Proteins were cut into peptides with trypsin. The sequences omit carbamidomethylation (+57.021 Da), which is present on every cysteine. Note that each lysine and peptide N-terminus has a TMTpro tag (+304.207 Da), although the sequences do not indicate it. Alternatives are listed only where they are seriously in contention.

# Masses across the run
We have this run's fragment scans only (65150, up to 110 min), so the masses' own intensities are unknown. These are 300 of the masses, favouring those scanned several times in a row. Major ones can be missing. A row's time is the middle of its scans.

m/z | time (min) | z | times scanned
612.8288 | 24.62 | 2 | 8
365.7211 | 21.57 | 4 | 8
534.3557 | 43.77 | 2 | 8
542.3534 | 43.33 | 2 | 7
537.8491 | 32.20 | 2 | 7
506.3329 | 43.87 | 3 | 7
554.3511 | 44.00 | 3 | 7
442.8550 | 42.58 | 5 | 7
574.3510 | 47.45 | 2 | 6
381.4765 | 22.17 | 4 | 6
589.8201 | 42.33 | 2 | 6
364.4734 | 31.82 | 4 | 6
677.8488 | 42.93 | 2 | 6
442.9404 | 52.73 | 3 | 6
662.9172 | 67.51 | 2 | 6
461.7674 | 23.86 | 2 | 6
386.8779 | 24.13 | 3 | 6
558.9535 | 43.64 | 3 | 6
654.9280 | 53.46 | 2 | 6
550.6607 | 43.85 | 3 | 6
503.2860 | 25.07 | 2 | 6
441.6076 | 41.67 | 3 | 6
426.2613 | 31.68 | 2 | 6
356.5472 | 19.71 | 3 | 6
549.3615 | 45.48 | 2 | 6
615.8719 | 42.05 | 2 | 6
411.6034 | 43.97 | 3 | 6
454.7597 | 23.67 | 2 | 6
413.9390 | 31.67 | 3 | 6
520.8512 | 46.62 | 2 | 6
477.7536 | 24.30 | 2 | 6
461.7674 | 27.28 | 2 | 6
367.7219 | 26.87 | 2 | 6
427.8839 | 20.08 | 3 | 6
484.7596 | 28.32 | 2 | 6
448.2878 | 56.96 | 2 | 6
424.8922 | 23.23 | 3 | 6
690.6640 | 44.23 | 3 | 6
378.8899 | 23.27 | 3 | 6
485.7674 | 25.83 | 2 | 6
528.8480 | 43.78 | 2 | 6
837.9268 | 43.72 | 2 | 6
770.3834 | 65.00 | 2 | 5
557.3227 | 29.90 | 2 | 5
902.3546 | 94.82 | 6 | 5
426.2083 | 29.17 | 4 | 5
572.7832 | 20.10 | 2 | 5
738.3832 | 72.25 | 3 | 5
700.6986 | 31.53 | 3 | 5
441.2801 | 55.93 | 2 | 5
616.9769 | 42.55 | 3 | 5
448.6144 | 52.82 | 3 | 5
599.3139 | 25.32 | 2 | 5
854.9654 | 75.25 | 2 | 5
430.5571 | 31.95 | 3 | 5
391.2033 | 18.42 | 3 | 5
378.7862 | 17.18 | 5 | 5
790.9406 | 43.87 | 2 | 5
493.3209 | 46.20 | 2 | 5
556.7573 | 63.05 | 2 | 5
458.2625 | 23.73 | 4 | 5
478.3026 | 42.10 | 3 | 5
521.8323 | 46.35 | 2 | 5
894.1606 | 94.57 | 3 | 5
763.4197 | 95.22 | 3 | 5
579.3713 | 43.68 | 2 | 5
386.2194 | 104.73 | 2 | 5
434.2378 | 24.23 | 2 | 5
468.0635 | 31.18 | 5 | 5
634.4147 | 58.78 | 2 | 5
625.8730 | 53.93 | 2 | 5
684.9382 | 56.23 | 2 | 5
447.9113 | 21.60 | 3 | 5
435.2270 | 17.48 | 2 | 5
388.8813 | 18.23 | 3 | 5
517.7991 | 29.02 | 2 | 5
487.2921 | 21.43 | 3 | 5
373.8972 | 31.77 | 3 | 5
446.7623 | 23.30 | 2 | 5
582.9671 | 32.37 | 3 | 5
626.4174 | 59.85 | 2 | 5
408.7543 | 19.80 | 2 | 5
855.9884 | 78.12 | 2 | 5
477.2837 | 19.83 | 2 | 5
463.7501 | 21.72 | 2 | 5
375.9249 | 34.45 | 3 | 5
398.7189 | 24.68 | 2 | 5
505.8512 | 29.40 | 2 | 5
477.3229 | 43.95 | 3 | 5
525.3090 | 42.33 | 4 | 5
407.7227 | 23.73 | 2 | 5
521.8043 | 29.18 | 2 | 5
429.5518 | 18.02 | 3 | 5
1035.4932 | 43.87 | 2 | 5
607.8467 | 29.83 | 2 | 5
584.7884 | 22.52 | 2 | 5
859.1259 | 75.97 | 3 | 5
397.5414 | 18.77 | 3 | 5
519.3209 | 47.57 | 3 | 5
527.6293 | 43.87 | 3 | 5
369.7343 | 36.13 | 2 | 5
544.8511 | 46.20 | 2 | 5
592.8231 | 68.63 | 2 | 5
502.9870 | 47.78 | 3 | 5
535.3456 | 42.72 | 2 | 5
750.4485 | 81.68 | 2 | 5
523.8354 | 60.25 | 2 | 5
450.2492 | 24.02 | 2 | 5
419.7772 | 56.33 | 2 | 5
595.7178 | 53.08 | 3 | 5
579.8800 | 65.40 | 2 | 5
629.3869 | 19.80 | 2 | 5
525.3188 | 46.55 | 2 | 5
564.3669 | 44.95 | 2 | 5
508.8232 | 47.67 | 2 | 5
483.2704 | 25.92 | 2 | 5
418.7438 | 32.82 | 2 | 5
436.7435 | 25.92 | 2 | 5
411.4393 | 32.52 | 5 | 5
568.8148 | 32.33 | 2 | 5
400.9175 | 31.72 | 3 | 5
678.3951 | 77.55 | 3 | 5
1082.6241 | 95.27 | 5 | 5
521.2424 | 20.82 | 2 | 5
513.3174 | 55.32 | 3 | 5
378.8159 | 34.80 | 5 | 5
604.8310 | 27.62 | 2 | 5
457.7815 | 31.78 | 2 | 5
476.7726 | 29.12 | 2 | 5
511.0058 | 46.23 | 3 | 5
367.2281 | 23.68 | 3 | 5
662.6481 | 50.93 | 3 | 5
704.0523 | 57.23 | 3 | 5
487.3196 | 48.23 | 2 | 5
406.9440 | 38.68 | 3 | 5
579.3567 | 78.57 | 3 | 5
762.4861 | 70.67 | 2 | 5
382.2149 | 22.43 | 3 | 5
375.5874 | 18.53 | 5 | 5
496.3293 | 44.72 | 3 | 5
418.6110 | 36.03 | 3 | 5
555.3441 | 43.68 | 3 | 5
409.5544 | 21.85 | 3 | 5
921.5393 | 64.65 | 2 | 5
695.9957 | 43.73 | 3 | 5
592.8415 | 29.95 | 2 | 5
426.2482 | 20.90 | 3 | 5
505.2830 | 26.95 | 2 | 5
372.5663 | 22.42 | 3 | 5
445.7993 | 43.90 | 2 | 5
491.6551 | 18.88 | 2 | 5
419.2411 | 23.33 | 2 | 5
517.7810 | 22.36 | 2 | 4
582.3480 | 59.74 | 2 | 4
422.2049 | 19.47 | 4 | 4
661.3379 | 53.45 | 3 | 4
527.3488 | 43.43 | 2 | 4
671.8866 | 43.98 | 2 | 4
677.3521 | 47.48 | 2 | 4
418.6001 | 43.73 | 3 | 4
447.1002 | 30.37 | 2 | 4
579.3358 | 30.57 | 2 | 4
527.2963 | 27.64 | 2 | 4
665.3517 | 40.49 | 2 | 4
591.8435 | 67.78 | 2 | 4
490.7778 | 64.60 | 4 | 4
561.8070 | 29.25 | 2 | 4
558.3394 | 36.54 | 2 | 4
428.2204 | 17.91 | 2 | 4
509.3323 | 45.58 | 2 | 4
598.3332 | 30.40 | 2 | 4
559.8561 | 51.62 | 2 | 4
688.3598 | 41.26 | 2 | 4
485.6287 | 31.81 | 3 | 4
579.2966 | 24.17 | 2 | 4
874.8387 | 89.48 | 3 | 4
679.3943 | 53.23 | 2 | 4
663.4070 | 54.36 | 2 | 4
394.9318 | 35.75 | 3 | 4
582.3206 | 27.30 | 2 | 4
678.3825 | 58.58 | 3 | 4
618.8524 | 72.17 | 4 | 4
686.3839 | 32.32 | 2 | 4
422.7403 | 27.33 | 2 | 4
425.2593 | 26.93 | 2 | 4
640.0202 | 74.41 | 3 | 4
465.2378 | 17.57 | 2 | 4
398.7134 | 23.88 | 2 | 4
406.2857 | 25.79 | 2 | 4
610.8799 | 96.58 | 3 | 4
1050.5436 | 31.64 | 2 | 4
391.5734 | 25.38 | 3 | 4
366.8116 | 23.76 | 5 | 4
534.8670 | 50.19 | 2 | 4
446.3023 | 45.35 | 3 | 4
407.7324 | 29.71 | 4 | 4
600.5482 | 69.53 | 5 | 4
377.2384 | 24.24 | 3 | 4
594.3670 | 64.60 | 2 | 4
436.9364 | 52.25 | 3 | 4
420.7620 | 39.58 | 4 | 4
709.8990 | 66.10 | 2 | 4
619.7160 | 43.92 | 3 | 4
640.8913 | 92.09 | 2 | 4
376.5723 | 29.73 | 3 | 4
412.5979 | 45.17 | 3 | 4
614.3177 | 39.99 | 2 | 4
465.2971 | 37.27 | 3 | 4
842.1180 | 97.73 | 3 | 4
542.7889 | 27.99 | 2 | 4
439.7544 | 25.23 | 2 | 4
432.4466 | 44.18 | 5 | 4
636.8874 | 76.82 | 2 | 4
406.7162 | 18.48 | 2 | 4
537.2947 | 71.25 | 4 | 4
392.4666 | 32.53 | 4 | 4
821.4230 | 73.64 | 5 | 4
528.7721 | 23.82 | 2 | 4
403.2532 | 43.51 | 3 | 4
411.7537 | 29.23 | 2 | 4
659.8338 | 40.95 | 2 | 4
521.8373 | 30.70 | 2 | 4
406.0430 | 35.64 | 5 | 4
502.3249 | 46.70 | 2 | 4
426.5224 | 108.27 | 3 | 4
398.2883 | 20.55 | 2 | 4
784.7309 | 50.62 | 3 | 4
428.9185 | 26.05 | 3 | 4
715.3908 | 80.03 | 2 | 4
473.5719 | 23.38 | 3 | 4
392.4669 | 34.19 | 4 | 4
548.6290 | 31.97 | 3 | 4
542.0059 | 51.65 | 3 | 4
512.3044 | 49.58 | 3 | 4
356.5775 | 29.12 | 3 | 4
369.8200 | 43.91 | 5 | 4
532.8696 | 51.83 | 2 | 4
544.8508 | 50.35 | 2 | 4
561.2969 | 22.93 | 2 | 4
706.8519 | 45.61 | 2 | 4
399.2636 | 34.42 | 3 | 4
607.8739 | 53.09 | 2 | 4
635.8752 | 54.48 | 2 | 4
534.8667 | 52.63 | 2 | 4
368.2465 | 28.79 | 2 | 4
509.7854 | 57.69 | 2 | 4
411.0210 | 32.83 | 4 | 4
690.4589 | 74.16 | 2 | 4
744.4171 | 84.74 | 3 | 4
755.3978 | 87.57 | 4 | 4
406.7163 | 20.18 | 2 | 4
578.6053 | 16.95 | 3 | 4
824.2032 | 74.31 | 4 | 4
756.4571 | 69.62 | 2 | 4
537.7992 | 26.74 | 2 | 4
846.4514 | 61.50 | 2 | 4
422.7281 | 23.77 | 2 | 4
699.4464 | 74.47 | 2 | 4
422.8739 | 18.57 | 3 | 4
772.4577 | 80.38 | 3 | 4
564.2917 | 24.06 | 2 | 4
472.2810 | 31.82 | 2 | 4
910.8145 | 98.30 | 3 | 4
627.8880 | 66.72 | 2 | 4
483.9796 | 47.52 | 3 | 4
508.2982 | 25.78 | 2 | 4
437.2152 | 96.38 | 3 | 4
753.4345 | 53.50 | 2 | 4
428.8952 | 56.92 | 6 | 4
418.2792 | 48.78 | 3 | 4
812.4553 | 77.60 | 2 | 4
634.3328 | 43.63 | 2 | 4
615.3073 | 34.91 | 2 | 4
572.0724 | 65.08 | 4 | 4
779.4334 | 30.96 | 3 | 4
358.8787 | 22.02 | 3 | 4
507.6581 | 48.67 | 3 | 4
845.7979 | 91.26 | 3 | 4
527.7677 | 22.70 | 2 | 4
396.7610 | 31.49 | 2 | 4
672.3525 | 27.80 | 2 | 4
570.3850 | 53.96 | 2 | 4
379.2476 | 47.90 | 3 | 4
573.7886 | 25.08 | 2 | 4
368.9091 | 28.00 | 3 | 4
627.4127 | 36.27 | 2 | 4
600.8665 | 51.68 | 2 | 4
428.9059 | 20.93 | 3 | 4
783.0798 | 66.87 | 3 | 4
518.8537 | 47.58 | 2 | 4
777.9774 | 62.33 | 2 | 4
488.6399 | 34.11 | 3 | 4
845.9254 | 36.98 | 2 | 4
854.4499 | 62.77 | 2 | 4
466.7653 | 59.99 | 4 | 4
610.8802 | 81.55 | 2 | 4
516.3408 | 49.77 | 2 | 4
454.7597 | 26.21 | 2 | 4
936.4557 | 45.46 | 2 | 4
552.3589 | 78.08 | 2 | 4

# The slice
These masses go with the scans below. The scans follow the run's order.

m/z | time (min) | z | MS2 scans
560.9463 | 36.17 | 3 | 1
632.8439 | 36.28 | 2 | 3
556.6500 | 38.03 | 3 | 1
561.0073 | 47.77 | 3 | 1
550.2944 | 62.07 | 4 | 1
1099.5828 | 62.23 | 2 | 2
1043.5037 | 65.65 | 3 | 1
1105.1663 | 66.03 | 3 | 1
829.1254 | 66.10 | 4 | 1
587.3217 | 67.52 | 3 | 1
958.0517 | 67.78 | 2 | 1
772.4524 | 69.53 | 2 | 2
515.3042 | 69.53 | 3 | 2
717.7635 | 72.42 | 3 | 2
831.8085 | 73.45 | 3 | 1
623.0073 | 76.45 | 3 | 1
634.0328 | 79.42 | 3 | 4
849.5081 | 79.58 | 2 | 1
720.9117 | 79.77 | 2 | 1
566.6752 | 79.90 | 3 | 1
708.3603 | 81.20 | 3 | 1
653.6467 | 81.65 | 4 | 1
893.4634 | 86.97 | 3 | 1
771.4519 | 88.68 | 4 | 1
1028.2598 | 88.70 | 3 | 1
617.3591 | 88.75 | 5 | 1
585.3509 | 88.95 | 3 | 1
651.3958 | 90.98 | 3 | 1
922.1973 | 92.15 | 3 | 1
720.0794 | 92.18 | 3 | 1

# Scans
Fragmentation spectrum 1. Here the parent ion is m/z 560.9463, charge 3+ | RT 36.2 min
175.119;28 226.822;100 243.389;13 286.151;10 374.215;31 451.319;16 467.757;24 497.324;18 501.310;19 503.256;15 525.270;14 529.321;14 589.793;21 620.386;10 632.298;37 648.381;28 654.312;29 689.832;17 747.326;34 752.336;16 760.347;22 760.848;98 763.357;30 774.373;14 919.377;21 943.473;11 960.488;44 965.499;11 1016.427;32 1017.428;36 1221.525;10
Matched peaks:
- 175.119: y1 +R
- 374.215: y3 +AQ
- 503.256: y4 +E
- 632.298: y5 +E
- 747.326: y6 +D
- 919.377: y8 +GD
- 1016.427: y9 +P
- 467.757: b6²⁺
- 525.270: b7²⁺ +D
- 589.793: b8²⁺ +E
- 654.312: b9²⁺ +E
- 689.832: b10²⁺ +A
- 286.151: y2-NH3
- 501.310: b2-NH3
- 648.381: b3-NH3
- 1017.428: y9+i
Call: RGFPGDDEEAQR
Probability: 0.99

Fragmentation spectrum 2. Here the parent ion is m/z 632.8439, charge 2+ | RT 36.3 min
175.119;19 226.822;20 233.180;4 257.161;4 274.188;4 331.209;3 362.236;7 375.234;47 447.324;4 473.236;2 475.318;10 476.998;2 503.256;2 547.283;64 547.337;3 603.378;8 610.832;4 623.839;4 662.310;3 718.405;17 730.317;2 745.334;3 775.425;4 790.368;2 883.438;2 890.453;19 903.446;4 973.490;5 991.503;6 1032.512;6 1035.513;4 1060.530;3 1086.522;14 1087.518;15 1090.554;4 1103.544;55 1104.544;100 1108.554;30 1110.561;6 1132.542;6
Matched peaks:
- 175.119: y1 +R
- 274.188: y2 +V
- 375.234: y3 +T
- 547.283: y5 +GD
- 662.310: y6 +D
- 790.368: y7 +Q
- 903.446: y8 +I
- 362.236: b1 +G
- 475.318: b2 +I
- 603.378: b3 +Q
- 718.405: b4 +D
- 775.425: b5 +G
- 890.453: b6 +D
- 991.503: b7 +T
- 257.161: y2-NH3
- 473.236: y4-NH3
- 973.490: b7-H2O
- 447.324: a2
- 623.839: prec-H2O²⁺
Call: GIQDGDTVR
Probability: 0.99

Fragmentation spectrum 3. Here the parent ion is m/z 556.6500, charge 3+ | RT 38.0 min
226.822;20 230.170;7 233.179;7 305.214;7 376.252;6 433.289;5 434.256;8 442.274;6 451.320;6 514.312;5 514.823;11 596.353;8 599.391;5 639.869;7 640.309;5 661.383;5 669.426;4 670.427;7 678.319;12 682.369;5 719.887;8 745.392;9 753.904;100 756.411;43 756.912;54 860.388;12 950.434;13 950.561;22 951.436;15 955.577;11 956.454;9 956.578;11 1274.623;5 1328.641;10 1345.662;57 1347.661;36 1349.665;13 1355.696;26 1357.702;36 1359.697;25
Matched peaks:
- 640.309: y6
- 860.388: y8 +GY
- 376.252: b1 +A
- 433.289: b3²⁺ +KG
- 514.823: b4²⁺ +Y
- 596.353: b5²⁺ +Y
- 639.869: b6²⁺ +S
- 305.214: whole tag
Call: AKGYYSAGSR
Probability: 0.90

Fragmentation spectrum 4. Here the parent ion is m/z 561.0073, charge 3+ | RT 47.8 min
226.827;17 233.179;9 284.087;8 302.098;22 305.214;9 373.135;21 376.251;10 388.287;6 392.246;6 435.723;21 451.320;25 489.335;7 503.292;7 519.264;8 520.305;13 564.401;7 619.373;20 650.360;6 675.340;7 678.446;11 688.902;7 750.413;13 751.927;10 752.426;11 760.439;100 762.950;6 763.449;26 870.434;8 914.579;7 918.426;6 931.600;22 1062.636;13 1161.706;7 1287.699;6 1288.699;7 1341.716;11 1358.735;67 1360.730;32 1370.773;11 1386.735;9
Matched peaks:
- 931.600: y5
- 1062.636: y6 +M
- 1161.706: y7 +V
- 392.246: b1 +S
- 520.305: b2 +Q
- 619.373: b3 +V
- 750.413: b4 +M
- 914.579: y5-NH3
- 305.214: whole tag
Call: SQVMPINKR
Probability: 0.99

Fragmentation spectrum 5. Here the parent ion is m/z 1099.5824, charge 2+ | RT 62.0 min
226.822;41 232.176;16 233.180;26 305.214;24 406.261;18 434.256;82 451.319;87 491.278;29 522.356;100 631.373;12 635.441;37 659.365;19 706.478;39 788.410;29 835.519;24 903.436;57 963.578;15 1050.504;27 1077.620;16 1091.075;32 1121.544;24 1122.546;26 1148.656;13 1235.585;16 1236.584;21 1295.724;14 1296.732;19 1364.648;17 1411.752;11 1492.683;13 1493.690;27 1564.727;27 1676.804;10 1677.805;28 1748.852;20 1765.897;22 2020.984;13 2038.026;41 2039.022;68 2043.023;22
Matched peaks:
- 451.319: y1 +K
- 522.356: y2 +A
- 635.441: y3 +I
- 706.478: y4 +A
- 835.519: y5 +E
- 963.578: y6 +Q
- 1077.620: y7 +N
- 1148.656: y8 +A
- 1295.724: y9 +F
- 434.256: b1 +E
- 491.278: b2 +G
- 659.365: b4 +PA
- 788.410: b5 +E
- 903.436: b6 +D
- 1050.504: b7 +F
- 1121.544: b8 +A
- 1235.585: b9 +N
- 1492.683: b11 +QE
- 1676.804: b13 +AI
- 406.261: a1
- 631.373: a4
- 1091.075: prec-NH3²⁺
- 305.214: whole tag
- 1122.546: b8+i
- 1236.584: b9+i
- 1296.732: y9+i
Call: EGPAEDFANQEAIAK
Probability: 0.99

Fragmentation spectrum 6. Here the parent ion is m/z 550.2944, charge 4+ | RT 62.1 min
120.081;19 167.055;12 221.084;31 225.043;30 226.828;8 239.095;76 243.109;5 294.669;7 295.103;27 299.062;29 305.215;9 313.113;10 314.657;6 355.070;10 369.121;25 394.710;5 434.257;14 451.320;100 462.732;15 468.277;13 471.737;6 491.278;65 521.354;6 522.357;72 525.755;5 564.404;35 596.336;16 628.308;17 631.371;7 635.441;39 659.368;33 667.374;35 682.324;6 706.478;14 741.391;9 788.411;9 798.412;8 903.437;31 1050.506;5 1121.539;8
The same neutral mass as scan 5, at another charge and at about the same time. Recurring here: that scan's b5, b6, b7, b8, y1, y2, y3 and y4.
Matched peaks:
- 451.320: y1 +K
- 522.357: y2 +A
- 635.441: y3 +I
- 706.478: y4 +A
- 434.257: b1 +E
- 491.278: b2 +G
- 659.368: b4 +PA
- 788.411: b5 +E
- 903.437: b6 +D
- 1050.506: b7 +F
- 1121.539: b8 +A
- 631.371: a4
- 243.109: NQ internal
- 120.081: immonium F
- 305.215: whole tag
Call: EGPAEDFANQEAIAK
Probability: 0.99

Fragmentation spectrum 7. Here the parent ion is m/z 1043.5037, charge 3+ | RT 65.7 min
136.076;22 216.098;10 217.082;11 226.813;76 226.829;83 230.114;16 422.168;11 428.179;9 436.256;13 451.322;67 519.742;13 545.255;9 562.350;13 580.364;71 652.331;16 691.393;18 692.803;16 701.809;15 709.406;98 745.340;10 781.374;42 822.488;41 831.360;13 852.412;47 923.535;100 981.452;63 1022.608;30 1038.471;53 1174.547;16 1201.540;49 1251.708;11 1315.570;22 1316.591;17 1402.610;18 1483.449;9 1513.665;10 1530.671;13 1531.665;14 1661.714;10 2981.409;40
Matched peaks:
- 451.322: y1 +K
- 580.364: y2 +E
- 709.406: y3 +E
- 822.488: y4 +L
- 923.535: y5 +T
- 1022.608: y6 +V
- 436.256: b1 +M
- 652.331: b3 +SE
- 781.374: b4 +E
- 852.412: b5 +A
- 981.452: b6 +E
- 1038.471: b7 +G
- 1201.540: b8 +Y
- 1315.570: b9 +N
- 1402.610: b10 +S
- 1530.671: b11 +Q
- 1661.714: b12 +M
- 562.350: y2-H2O
- 691.393: y3-H2O
- 216.098: SQ internal
- 217.082: SE internal
- 422.168: GYNS internal
- 136.076: immonium Y
- 1531.665: b11+i
Call: MSEEAEGYNSQMTESQVTLEEK
Probability: 0.70
Next best: MSEEAEGYNSQMTDTQVTLEEK (0.20)
The fragments do not clearly separate these candidates.

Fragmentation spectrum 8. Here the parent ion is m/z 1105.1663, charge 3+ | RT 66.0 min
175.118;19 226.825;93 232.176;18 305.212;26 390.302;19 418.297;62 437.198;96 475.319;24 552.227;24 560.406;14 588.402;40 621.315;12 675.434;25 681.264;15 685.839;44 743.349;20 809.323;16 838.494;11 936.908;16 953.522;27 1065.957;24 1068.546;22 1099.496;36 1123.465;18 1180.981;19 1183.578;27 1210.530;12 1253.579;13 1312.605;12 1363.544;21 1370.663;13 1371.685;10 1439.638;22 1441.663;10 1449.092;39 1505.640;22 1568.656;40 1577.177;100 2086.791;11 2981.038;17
Matched peaks:
- 175.118: y1 +R
- 437.198: y3 +MM
- 552.227: y4 +D
- 681.264: y5 +E
- 809.323: y6 +Q
- 621.315: y7²⁺ +K
- 1370.663: y8 +E
- 685.839: y8²⁺
- 743.349: y9²⁺ +D
- 936.908: y12²⁺ +EEE
- 1065.957: y14²⁺ +EE
- 1123.465: y15²⁺ +D
- 1180.981: y16²⁺ +D
- 1363.544: y19²⁺ +SYD
- 418.297: b1 +L
- 475.319: b2 +G
- 588.402: b3 +L
- 675.434: b4 +S
- 838.494: b5 +Y
- 953.522: b6 +D
- 1068.546: b7 +D
- 1183.578: b8 +D
- 1312.605: b9 +E
- 1441.663: b10 +E
- 390.302: a1
- 560.406: a3
- 1099.496: prec-NH3³⁺
- 305.212: whole tag
Call: LGLSYDDDEEEEEDEKQEDMMR
Probability: 0.99

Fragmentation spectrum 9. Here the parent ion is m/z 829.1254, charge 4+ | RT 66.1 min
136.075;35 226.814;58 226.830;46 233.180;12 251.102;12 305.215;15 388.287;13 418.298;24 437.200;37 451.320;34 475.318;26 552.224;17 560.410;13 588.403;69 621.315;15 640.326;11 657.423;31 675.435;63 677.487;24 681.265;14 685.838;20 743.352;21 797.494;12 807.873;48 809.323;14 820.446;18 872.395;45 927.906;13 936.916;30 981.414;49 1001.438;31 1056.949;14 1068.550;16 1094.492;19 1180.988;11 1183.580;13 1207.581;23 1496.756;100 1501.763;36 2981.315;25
Same neutral mass as scan 8, at another charge and at about the same time. Shared peaks include that scan's y4, y5, y6, y7²⁺, y8²⁺, y9²⁺, y12²⁺ and y16²⁺.
Matched peaks:
- 437.200: y3 +MMR
- 552.224: y4 +D
- 681.265: y5 +E
- 809.323: y6 +Q
- 621.315: y7²⁺ +K
- 685.838: y8²⁺ +E
- 743.352: y9²⁺ +D
- 807.873: y10²⁺ +E
- 872.395: y11²⁺ +E
- 936.916: y12²⁺ +E
- 1001.438: y13²⁺ +E
- 1180.988: y16²⁺ +DDE
- 418.298: b1 +L
- 475.318: b2 +G
- 588.403: b3 +L
- 675.435: b4 +S
- 1068.550: b7 +YDD
- 1183.580: b8 +D
- 927.906: y12-H2O²⁺
- 1056.949: y14-H2O²⁺
- 657.423: b4-H2O
- 560.410: a3
- 251.102: SY internal
- 136.075: immonium Y
- 305.215: whole tag
Call: LGLSYDDDEEEEEDEKQEDMMR
Probability: 0.99

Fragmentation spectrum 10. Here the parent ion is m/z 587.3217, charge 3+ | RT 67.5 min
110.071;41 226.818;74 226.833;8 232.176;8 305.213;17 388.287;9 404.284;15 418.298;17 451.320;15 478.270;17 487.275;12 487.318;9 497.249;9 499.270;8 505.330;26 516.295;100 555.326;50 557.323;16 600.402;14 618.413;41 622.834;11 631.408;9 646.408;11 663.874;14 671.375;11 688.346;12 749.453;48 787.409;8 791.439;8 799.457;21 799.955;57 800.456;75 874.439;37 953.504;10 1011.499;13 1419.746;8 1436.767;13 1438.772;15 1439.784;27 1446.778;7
Matched peaks:
- 516.295: y4
- 688.346: y6 +GD
- 787.409: y7 +V
- 874.439: y8 +S
- 1011.499: y9 +H
- 404.284: b1 +V
- 505.330: b2 +T
- 618.413: b3 +L
- 749.453: b4 +M
- 487.275: b6²⁺ +HS
- 622.834: b9²⁺ +VGD
- 499.270: y4-NH3
- 497.249: y9-H2O²⁺
- 487.318: b2-H2O
- 600.402: b3-H2O
- 478.270: b6-H2O²⁺
- 110.071: immonium H
- 305.213: whole tag
Call: VTLMHSVGDPIMR
Probability: 0.99

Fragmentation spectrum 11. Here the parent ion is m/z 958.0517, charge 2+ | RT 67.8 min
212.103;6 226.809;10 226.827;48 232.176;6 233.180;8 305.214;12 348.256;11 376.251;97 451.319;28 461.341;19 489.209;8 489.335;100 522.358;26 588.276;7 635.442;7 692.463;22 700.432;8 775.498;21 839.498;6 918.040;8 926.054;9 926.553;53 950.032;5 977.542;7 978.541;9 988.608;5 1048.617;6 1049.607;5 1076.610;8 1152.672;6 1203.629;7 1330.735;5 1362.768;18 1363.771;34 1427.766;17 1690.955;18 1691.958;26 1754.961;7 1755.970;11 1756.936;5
Matched peaks:
- 451.319: y1 +K
- 522.358: y2 +A
- 635.442: y3 +L
- 692.463: y4 +G
- 839.498: y5 +M[Oxidation]
- 376.251: b1 +A
- 489.335: b2 +I
- 700.432: b4 +PN
- 977.542: b6 +YN
- 1076.610: b7 +V
- 775.498: y5-CH4SO
- 988.608: y7-CH4SO
- 1362.768: y10-CH4SO
- 348.256: a1
- 461.341: a2
- 1048.617: a7
- 926.054: prec-CH4SO²⁺
- 212.103: PN internal
- 489.209: PNYN internal
- 588.276: PNYNV internal
- 305.214: whole tag
Call: AIPNYNVM[Oxidation]GLAK
Probability: 0.99

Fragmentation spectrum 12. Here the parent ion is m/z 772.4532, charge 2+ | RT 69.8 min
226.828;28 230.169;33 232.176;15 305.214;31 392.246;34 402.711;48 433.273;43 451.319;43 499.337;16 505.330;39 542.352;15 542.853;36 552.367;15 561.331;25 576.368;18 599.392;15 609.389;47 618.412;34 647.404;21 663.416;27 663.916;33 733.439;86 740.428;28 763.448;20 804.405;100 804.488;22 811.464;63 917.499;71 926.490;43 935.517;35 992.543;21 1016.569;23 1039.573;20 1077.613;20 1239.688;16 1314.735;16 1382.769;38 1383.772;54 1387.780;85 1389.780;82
Matched peaks:
- 451.319: y1 +K
- 552.367: y2 +T
- 609.389: y3 +G
- 740.428: y4 +M
- 811.464: y5 +A
- 926.490: y6 +D
- 1039.573: y7 +I
- 392.246: b1 +S
- 505.330: b2 +L
- 618.412: b3 +I
- 733.439: b4 +D
- 935.517: b6 +AM
- 992.543: b7 +G
- 917.499: b6-H2O
- 763.448: prec-H2O²⁺
- 305.214: whole tag
Call: SLIDAMGTK
Probability: 0.99

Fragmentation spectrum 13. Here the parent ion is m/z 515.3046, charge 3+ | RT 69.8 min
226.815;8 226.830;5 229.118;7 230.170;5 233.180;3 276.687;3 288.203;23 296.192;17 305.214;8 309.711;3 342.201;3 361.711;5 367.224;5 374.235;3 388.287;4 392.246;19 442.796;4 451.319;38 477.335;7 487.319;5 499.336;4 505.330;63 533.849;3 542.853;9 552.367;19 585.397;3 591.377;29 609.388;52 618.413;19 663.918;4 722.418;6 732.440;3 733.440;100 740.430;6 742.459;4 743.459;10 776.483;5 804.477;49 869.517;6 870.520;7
The same neutral mass as scan 12, in a different charge state and at about the same time. The peaks in common include scan 12's b1, b2, b3, b4, y1, y2, y3 and y4.
Matched peaks:
- 451.319: y1 +K
- 552.367: y2 +T
- 276.687: y2²⁺
- 609.388: y3 +G
- 740.430: y4 +M
- 392.246: b1 +S
- 505.330: b2 +L
- 618.413: b3 +I
- 733.440: b4 +D
- 804.477: b5 +A
- 591.377: y3-H2O
- 296.192: y3-H2O²⁺
- 722.418: y4-H2O
- 361.711: y4-H2O²⁺
- 487.319: b2-H2O
- 477.335: a2
- 776.483: a5
- 229.118: ID internal
- 342.201: LID internal
- 305.214: whole tag
Call: SLIDAMGTK
Probability: 0.99

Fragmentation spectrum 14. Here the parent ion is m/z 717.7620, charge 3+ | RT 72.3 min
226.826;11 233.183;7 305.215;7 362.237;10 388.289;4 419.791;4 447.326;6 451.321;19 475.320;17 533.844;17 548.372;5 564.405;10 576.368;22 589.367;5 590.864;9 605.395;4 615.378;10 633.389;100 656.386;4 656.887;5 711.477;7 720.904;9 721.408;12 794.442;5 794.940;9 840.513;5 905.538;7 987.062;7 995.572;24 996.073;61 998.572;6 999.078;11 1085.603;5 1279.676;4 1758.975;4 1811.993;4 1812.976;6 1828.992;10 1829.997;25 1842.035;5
Matched peaks:
- 451.321: y1 +K
- 564.405: y2 +L
- 711.477: y3 +F
- 840.513: y4 +E
- 1085.603: y6 +NM
- 419.791: b2²⁺ +TK
- 533.844: b4²⁺ +ID
- 590.864: b5²⁺ +N
- 656.386: b6²⁺ +M
- 720.904: b7²⁺ +E
- 794.442: b8²⁺ +F
- 305.215: whole tag
- 656.887: b6²⁺+i
- 721.408: b7²⁺+i
- 794.940: b8²⁺+i
Call: TKIDNMEFLK
Probability: 0.99

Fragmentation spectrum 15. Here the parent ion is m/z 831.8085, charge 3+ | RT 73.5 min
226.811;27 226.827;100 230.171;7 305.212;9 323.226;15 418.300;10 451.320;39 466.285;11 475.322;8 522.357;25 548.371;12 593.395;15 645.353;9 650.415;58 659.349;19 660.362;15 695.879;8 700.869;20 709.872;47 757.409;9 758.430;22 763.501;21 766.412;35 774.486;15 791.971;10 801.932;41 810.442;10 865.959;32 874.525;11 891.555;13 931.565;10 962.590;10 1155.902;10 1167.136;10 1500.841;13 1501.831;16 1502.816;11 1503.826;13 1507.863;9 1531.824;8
Matched peaks:
- 451.320: y1 +K
- 522.357: y2 +A
- 593.395: y3 +A
- 650.415: y4 +G
- 763.501: y5 +L
- 891.555: y6 +Q
- 962.590: y7 +A
- 418.300: b1 +L
- 931.565: b6
- 466.285: b6²⁺
- 659.349: b9²⁺ +PEC
- 709.872: b10²⁺ +T
- 1531.824: b11 +L
- 766.412: b11²⁺
- 801.932: b12²⁺ +A
- 865.959: b13²⁺ +Q
- 874.525: y6-NH3
- 700.869: b10-H2O²⁺
- 757.409: b11-H2O²⁺
- 1503.826: a11
- 305.212: whole tag
Call: LRGSVNPECTLAQLGAAK
Probability: 0.99

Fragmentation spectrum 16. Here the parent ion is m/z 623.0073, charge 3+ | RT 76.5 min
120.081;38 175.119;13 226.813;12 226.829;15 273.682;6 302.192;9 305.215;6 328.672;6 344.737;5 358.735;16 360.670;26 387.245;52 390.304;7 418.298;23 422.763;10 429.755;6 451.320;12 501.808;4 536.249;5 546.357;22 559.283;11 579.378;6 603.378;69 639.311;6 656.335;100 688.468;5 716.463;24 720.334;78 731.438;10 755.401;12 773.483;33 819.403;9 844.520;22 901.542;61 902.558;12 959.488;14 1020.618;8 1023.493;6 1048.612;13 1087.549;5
Matched peaks:
- 175.119: y1 +R
- 536.249: y4 +VM[Oxidation]D
- 720.334: y6 +PS
- 360.670: y6²⁺
- 819.403: y7 +V
- 1023.493: y9 +GF
- 418.298: b1 +I
- 546.357: b2 +Q
- 603.378: b3 +G
- 716.463: b4 +L
- 773.483: b5 +G
- 844.520: b6 +A
- 901.542: b7 +G
- 1048.612: b8 +F
- 559.283: y5-CH4SO
- 656.335: y6-CH4SO
- 328.672: y6-CH4SO²⁺
- 755.401: y7-CH4SO
- 959.488: y9-CH4SO
- 1087.549: y11-CH4SO
- 390.304: a1
- 688.468: a4
- 1020.618: a8
- 120.081: immonium F
- 305.215: whole tag
Call: IQGLGAGFVPSVM[Oxidation]DR
Probability: 0.99

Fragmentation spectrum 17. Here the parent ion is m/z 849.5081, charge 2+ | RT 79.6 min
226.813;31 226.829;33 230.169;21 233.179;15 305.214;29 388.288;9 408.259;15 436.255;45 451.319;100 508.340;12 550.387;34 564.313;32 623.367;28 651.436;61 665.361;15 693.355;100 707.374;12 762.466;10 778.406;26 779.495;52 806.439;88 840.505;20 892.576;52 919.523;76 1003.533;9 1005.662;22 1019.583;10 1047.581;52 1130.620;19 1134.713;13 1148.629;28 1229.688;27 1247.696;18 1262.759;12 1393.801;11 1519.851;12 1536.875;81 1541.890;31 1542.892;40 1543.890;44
Matched peaks:
- 451.319: y1 +K
- 550.387: y2 +V
- 651.436: y3 +T
- 779.495: y4 +Q
- 892.576: y5 +L
- 1005.662: y6 +I
- 1134.713: y7 +E
- 1262.759: y8 +Q
- 436.255: b1 +M
- 564.313: b2 +Q
- 693.355: b3 +E
- 806.439: b4 +I
- 919.523: b5 +L
- 1047.581: b6 +Q
- 1148.629: b7 +T
- 1247.696: b8 +V
- 762.466: y4-NH3
- 623.367: y8-NH3²⁺
- 1130.620: b7-H2O
- 1229.688: b8-H2O
- 408.259: a1
- 665.361: a3
- 1019.583: a6
- 840.505: prec-H2O²⁺
- 305.214: whole tag
Call: MQEILQTVK
Probability: 0.99

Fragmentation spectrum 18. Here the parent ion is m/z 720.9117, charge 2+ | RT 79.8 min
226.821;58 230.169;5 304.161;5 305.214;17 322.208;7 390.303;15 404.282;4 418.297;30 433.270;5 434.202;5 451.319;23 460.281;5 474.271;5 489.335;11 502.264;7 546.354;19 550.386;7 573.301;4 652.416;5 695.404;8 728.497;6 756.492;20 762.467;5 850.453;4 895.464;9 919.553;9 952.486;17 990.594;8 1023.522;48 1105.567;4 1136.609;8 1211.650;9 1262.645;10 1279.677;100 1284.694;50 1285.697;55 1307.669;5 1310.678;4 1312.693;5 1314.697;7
Matched peaks:
- 304.161: y2 +ER
- 895.464: y7
- 952.486: y8 +G
- 1023.522: y9 +A
- 418.297: b1 +I
- 489.335: b2 +A
- 546.354: b3 +G
- 756.492: b5 +PL
- 919.553: b6 +Y
- 990.594: b7 +A
- 434.202: y3-NH3
- 390.303: a1
- 728.497: a5
- 305.214: whole tag
Call: IAGPLYAFER
Probability: 0.99

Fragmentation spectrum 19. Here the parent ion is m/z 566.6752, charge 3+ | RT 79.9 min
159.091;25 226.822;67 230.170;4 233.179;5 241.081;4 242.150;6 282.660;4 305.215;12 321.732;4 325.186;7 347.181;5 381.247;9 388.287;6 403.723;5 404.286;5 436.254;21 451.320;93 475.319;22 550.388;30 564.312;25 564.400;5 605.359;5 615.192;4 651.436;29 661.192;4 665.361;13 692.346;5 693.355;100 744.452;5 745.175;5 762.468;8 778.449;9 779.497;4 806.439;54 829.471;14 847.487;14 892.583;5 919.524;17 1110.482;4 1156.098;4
Same neutral mass as scan 17, in a different charge state and at about the same time. The peaks in common include scan 17's b3, b4, b5, y1, y2, y3, y4 and y5.
Matched peaks:
- 451.320: y1 +K
- 550.388: y2 +V
- 651.436: y3 +T
- 779.497: y4 +Q
- 892.583: y5 +L
- 436.254: b1 +M
- 564.312: b2 +Q
- 693.355: b3 +E
- 806.439: b4 +I
- 919.524: b5 +L
- 762.468: y4-NH3
- 381.247: y4-H2O²⁺
- 665.361: a3
- 778.449: a4
- 242.150: LQ internal
- 305.215: whole tag
Call: MQEILQTVK
Probability: 0.99

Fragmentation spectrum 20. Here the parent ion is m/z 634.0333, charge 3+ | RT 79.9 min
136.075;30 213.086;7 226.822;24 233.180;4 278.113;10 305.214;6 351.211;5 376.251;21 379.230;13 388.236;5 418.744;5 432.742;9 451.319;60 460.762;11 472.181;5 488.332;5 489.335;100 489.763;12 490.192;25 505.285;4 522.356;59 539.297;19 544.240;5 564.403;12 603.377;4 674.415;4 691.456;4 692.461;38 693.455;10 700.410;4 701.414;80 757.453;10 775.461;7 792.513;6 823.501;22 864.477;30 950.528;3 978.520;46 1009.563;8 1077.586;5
Against scan 11, this peptide measures about 15.01 Da lighter. Shared peaks include that scan's b1, b2, y1, y2 and y4.
Matched peaks:
- 451.319: y1 +K
- 522.356: y2 +A
- 692.461: y4 +GL
- 823.501: y5 +M
- 376.251: b1 +A
- 489.335: b2 +I
- 701.414: b4 +PN[Deamidated]
- 864.477: b5 +Y
- 978.520: b6 +N
- 1077.586: b7 +V
- 950.528: a6
- 213.086: PN[Deamidated] internal
- 278.113: YN internal
- 490.192: PN[Deamidated]YN internal
- 136.075: immonium Y
- 305.214: whole tag
Call: AIPN[Deamidated]YNVMGLAK
Probability: 0.95

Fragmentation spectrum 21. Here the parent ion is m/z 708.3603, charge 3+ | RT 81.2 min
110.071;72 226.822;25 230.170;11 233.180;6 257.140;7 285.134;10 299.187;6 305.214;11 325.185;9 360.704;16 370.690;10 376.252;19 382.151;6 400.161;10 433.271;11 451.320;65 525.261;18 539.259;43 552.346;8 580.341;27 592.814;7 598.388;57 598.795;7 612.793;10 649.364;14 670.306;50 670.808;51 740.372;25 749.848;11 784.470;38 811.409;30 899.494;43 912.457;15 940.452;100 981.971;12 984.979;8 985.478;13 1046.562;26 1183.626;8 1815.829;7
Matched peaks:
- 451.320: y1 +K
- 598.388: y2 +F
- 784.470: y3 +W
- 899.494: y4 +D
- 1046.562: y5 +F
- 1183.626: y6 +H
- 376.252: b1 +A
- 433.271: b2 +G
- 580.341: b3 +F
- 740.372: b4 +C
- 811.409: b5 +A
- 940.452: b6 +E
- 539.259: b7²⁺ +H
- 612.793: b8²⁺ +F
- 670.306: b9²⁺ +D
- 552.346: a3
- 912.457: a6
- 257.140: HF-CO internal
- 285.134: HF internal
- 400.161: HFD internal
- 110.071: immonium H
- 305.214: whole tag
- 670.808: b9²⁺+i
Call: AGFCAEHFDWFK
Probability: 0.99

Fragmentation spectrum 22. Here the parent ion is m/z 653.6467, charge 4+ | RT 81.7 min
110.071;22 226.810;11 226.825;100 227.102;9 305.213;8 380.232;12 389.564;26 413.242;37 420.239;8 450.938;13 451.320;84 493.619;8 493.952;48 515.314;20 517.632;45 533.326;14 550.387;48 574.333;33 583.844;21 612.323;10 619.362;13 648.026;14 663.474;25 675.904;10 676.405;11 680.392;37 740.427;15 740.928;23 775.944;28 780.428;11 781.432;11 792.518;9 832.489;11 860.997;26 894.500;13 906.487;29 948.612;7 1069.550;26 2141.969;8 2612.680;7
Matched peaks:
- 451.320: y1 +K
- 550.387: y2 +V
- 663.474: y3 +L
- 792.518: y4 +E
- 948.612: y6 +GV
- 515.314: b3²⁺ +EKY
- 583.844: b4²⁺ +H
- 389.564: b4³⁺
- 619.362: b5²⁺ +A
- 413.242: b5³⁺
- 675.904: b6²⁺ +L
- 450.938: b6³⁺
- 740.427: b7²⁺ +E
- 493.952: b7³⁺
- 775.944: b8²⁺ +A
- 517.632: b8³⁺
- 832.489: b9²⁺ +L
- 860.997: b10²⁺ +G
- 574.333: b10³⁺
- 110.071: immonium H
- 305.213: whole tag
- 676.405: b6²⁺+i
- 740.928: b7²⁺+i
Call: EKYHALEALGVELVK
Probability: 0.99

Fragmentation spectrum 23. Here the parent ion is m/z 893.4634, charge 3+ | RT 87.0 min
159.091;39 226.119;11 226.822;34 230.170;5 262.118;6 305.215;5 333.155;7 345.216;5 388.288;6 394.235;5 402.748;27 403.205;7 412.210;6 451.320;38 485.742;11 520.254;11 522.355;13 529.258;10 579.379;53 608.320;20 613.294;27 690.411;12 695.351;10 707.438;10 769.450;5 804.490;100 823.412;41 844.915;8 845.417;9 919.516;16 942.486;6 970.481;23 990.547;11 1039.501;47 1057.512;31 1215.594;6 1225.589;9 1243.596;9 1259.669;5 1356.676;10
Matched peaks:
- 451.320: y1 +K
- 522.355: y2 +A
- 579.379: y3 +G
- 707.438: y4 +Q
- 804.490: y5 +P
- 402.748: y5²⁺
- 919.516: y6 +D
- 990.547: y7 +A
- 608.320: b3 +STD
- 695.351: b4 +S
- 823.412: b5 +Q
- 970.481: b6 +F
- 1057.512: b7 +S
- 1243.596: b8 +W
- 1356.676: b9 +L
- 690.411: y4-NH3
- 394.235: y5-NH3²⁺
- 1039.501: b7-H2O
- 1225.589: b8-H2O
- 942.486: a6
- 1215.594: a8
- 226.119: PQ internal
- 262.118: FN internal
- 333.155: FNA internal
- 159.091: immonium W
- 305.215: whole tag
Call: STDSQFSWLFNAADPQGAK
Probability: 0.99

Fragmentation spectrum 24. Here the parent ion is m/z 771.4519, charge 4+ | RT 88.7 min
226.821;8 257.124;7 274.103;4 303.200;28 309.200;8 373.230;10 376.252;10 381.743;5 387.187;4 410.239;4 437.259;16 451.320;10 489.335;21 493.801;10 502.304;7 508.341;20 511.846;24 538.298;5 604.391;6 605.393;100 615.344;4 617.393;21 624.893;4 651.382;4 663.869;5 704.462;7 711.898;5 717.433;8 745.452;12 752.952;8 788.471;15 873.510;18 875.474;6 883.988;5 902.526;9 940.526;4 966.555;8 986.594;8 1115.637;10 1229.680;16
Matched peaks:
- 451.320: y1 +K
- 508.341: y2 +G
- 605.393: y3 +P
- 303.200: y3²⁺
- 704.462: y4 +V
- 502.304: y7²⁺ +GEL
- 376.252: b1 +A
- 489.335: b2 +I
- 617.393: b3 +Q
- 745.452: b4 +Q
- 873.510: b5 +Q
- 986.594: b6 +I
- 1115.637: b7 +E
- 1229.680: b8 +N
- 257.124: QQ internal
- 274.103: SGE internal
- 387.187: LSGE internal
- 410.239: PLAQ internal
- 538.298: PLAQQ internal
- 651.382: PLAQQI internal
Call: AIQQQIENPLAQQILSGELVPGK
Probability: 0.99

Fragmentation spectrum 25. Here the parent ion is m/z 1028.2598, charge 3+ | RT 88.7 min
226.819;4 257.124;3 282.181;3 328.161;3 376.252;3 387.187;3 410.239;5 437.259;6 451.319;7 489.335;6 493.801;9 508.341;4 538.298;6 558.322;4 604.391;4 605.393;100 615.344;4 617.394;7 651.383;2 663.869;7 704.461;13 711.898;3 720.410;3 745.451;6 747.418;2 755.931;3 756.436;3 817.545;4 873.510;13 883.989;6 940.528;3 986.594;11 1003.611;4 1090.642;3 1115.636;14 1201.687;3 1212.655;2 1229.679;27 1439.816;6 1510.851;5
Same neutral mass as scan 24, at another charge and at about the same time. Recurring here: that scan's b5, b6, b7, b8, y1, y2, y3 and y4.
Matched peaks:
- 451.319: y1 +K
- 508.341: y2 +G
- 605.393: y3 +P
- 704.461: y4 +V
- 817.545: y5 +L
- 1003.611: y7 +GE
- 1090.642: y8 +S
- 376.252: b1 +A
- 489.335: b2 +I
- 617.394: b3 +Q
- 745.451: b4 +Q
- 873.510: b5 +Q
- 986.594: b6 +I
- 1115.636: b7 +E
- 1229.679: b8 +N
- 1439.816: b10 +PL
- 1510.851: b11 +A
- 1212.655: b8-NH3
- 1201.687: a8
- 257.124: QQ internal
- 282.181: PLA internal
- 328.161: AQQ internal
- 387.187: LSGE internal
- 410.239: PLAQ internal
- 538.298: PLAQQ internal
- 651.383: PLAQQI internal
Call: AIQQQIENPLAQQILSGELVPGK
Probability: 0.99

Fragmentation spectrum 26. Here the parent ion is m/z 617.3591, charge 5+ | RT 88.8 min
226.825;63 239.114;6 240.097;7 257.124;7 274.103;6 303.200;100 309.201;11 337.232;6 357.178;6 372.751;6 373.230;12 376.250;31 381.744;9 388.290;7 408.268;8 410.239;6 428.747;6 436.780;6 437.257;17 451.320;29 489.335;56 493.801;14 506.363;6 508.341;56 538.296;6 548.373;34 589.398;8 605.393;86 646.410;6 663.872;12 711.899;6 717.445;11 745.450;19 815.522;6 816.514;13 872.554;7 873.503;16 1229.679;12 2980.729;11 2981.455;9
Same neutral mass as scan 25, in a different charge state and at about the same time. Recurring here: that scan's b1, b2, b4, b5, b8, y1, y2 and y3.
Matched peaks:
- 451.320: y1 +K
- 508.341: y2 +G
- 605.393: y3 +P
- 303.200: y3²⁺
- 376.250: b1 +A
- 489.335: b2 +I
- 745.450: b4 +QQ
- 873.503: b5 +Q
- 1229.679: b8 +IEN
- 589.398: a3
- 257.124: QQ internal
- 274.103: SGE internal
- 357.178: IEN internal
- 410.239: PLAQ internal
- 538.296: PLAQQ internal
Call: AIQQQIENPLAQQILSGELVPGK
Probability: 0.90

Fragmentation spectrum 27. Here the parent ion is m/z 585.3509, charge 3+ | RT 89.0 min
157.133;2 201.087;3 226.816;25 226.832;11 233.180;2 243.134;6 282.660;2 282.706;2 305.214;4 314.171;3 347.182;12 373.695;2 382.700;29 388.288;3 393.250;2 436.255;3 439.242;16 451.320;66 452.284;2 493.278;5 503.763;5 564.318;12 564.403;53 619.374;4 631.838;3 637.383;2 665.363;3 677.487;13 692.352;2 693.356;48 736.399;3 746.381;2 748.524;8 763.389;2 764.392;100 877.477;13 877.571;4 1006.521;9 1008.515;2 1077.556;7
Matched peaks:
- 451.320: y1 +K
- 564.403: y2 +L
- 282.706: y2²⁺
- 677.487: y3 +I
- 748.524: y4 +A
- 877.571: y5 +E
- 877.477: b6
- 1006.521: b7 +E
- 1077.556: b8 +A
- 314.171: AIE internal
- 305.214: whole tag
Call: GAIEMAEAILK
Probability: 0.99

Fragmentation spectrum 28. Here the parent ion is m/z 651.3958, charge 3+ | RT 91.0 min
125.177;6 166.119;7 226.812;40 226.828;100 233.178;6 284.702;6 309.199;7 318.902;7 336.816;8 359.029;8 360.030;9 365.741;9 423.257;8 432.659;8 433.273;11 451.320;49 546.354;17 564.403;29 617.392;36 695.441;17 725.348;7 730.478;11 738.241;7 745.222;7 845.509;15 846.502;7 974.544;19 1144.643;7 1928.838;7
Matched peaks:
- 451.320: y1 +K
- 564.403: y2 +L
- 695.441: y3 +M
- 433.273: b1 +Q
- 546.354: b2 +L
- 617.392: b3 +A
- 730.478: b4 +I
- 845.509: b5 +D
- 974.544: b6 +E
- 1144.643: b8 +IG
Call: QLAIDEIGLMLK
Probability: 0.99

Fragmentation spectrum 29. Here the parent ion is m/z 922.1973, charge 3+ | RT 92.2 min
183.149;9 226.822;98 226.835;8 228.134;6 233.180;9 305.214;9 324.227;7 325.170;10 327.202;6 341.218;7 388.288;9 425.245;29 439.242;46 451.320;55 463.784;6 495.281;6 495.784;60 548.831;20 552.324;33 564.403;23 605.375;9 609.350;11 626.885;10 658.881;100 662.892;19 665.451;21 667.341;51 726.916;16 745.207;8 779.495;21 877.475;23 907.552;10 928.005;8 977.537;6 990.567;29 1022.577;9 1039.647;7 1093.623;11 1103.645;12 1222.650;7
Matched peaks:
- 451.320: y1 +K
- 564.403: y2 +L
- 665.451: y3 +T
- 779.495: y4 +N
- 907.552: y5 +Q
- 1022.577: y6 +D
- 1093.623: y7 +A
- 1222.650: y8 +E
- 667.341: b3 +NTM[Oxidation]
- 877.475: b5 +PI
- 990.567: b6 +L
- 1103.645: b7 +I
- 324.227: y3-H2O²⁺
- 1039.647: b7-CH4SO
- 327.202: INV internal
- 341.218: LIN internal
- 305.214: whole tag
Call: NTM[Oxidation]PILINVLLEADQNTLK
Probability: 0.99

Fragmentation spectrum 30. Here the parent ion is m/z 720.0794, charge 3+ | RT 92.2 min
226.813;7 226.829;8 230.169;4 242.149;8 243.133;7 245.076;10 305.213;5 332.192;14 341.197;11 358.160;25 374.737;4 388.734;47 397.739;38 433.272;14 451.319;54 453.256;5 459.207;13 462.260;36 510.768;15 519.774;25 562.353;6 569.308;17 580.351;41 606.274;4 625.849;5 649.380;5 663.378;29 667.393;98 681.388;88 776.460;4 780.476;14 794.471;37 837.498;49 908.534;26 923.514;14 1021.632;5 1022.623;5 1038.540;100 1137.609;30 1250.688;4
Matched peaks:
- 451.319: y1 +K
- 667.393: y3 +SE
- 780.476: y4 +I
- 837.498: y5 +G
- 908.534: y6 +A
- 433.272: b2 +GA
- 681.388: b4 +FT
- 794.471: b5 +L
- 923.514: b6 +E
- 1038.540: b7 +D
- 1137.609: b8 +V
- 1250.688: b9 +I
- 562.353: y2-H2O
- 649.380: y3-H2O
- 663.378: b4-H2O
- 776.460: b5-H2O
- 242.149: IAG internal
- 243.133: LE internal
- 245.076: ED internal
- 358.160: LED internal
- 459.207: TLED internal
- 305.213: whole tag
Call: GAFTLEDVIAGISEK
Probability: 0.99

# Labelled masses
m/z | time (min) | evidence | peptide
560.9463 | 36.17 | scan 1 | RGFPGDDEEAQR
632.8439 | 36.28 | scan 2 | GIQDGDTVR
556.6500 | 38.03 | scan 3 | AKGYYSAGSR
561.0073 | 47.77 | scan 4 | SQVMPINKR
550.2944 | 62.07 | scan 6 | EGPAEDFANQEAIAK
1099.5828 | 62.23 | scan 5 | EGPAEDFANQEAIAK
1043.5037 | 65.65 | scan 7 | MSEEAEGYNSQMTESQVTLEEK (uncertain)
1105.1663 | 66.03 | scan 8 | LGLSYDDDEEEEEDEKQEDMMR
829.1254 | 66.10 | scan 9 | LGLSYDDDEEEEEDEKQEDMMR
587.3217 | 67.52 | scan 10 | VTLMHSVGDPIMR
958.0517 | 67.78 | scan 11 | AIPNYNVM[Oxidation]GLAK
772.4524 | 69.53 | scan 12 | SLIDAMGTK
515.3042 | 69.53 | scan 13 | SLIDAMGTK
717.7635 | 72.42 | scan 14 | TKIDNMEFLK
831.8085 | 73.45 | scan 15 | LRGSVNPECTLAQLGAAK
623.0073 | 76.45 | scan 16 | IQGLGAGFVPSVM[Oxidation]DR
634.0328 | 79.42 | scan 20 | AIPN[Deamidated]YNVMGLAK
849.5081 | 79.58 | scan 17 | MQEILQTVK
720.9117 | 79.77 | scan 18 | IAGPLYAFER
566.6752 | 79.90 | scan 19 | MQEILQTVK
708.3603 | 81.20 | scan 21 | AGFCAEHFDWFK
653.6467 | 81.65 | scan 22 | EKYHALEALGVELVK
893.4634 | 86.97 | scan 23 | STDSQFSWLFNAADPQGAK
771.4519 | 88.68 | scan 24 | AIQQQIENPLAQQILSGELVPGK
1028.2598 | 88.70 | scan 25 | AIQQQIENPLAQQILSGELVPGK
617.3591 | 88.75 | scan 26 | AIQQQIENPLAQQILSGELVPGK
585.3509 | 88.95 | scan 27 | GAIEMAEAILK
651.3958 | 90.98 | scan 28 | QLAIDEIGLMLK
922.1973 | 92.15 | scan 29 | NTM[Oxidation]PILINVLLEADQNTLK
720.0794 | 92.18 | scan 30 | GAFTLEDVIAGISEK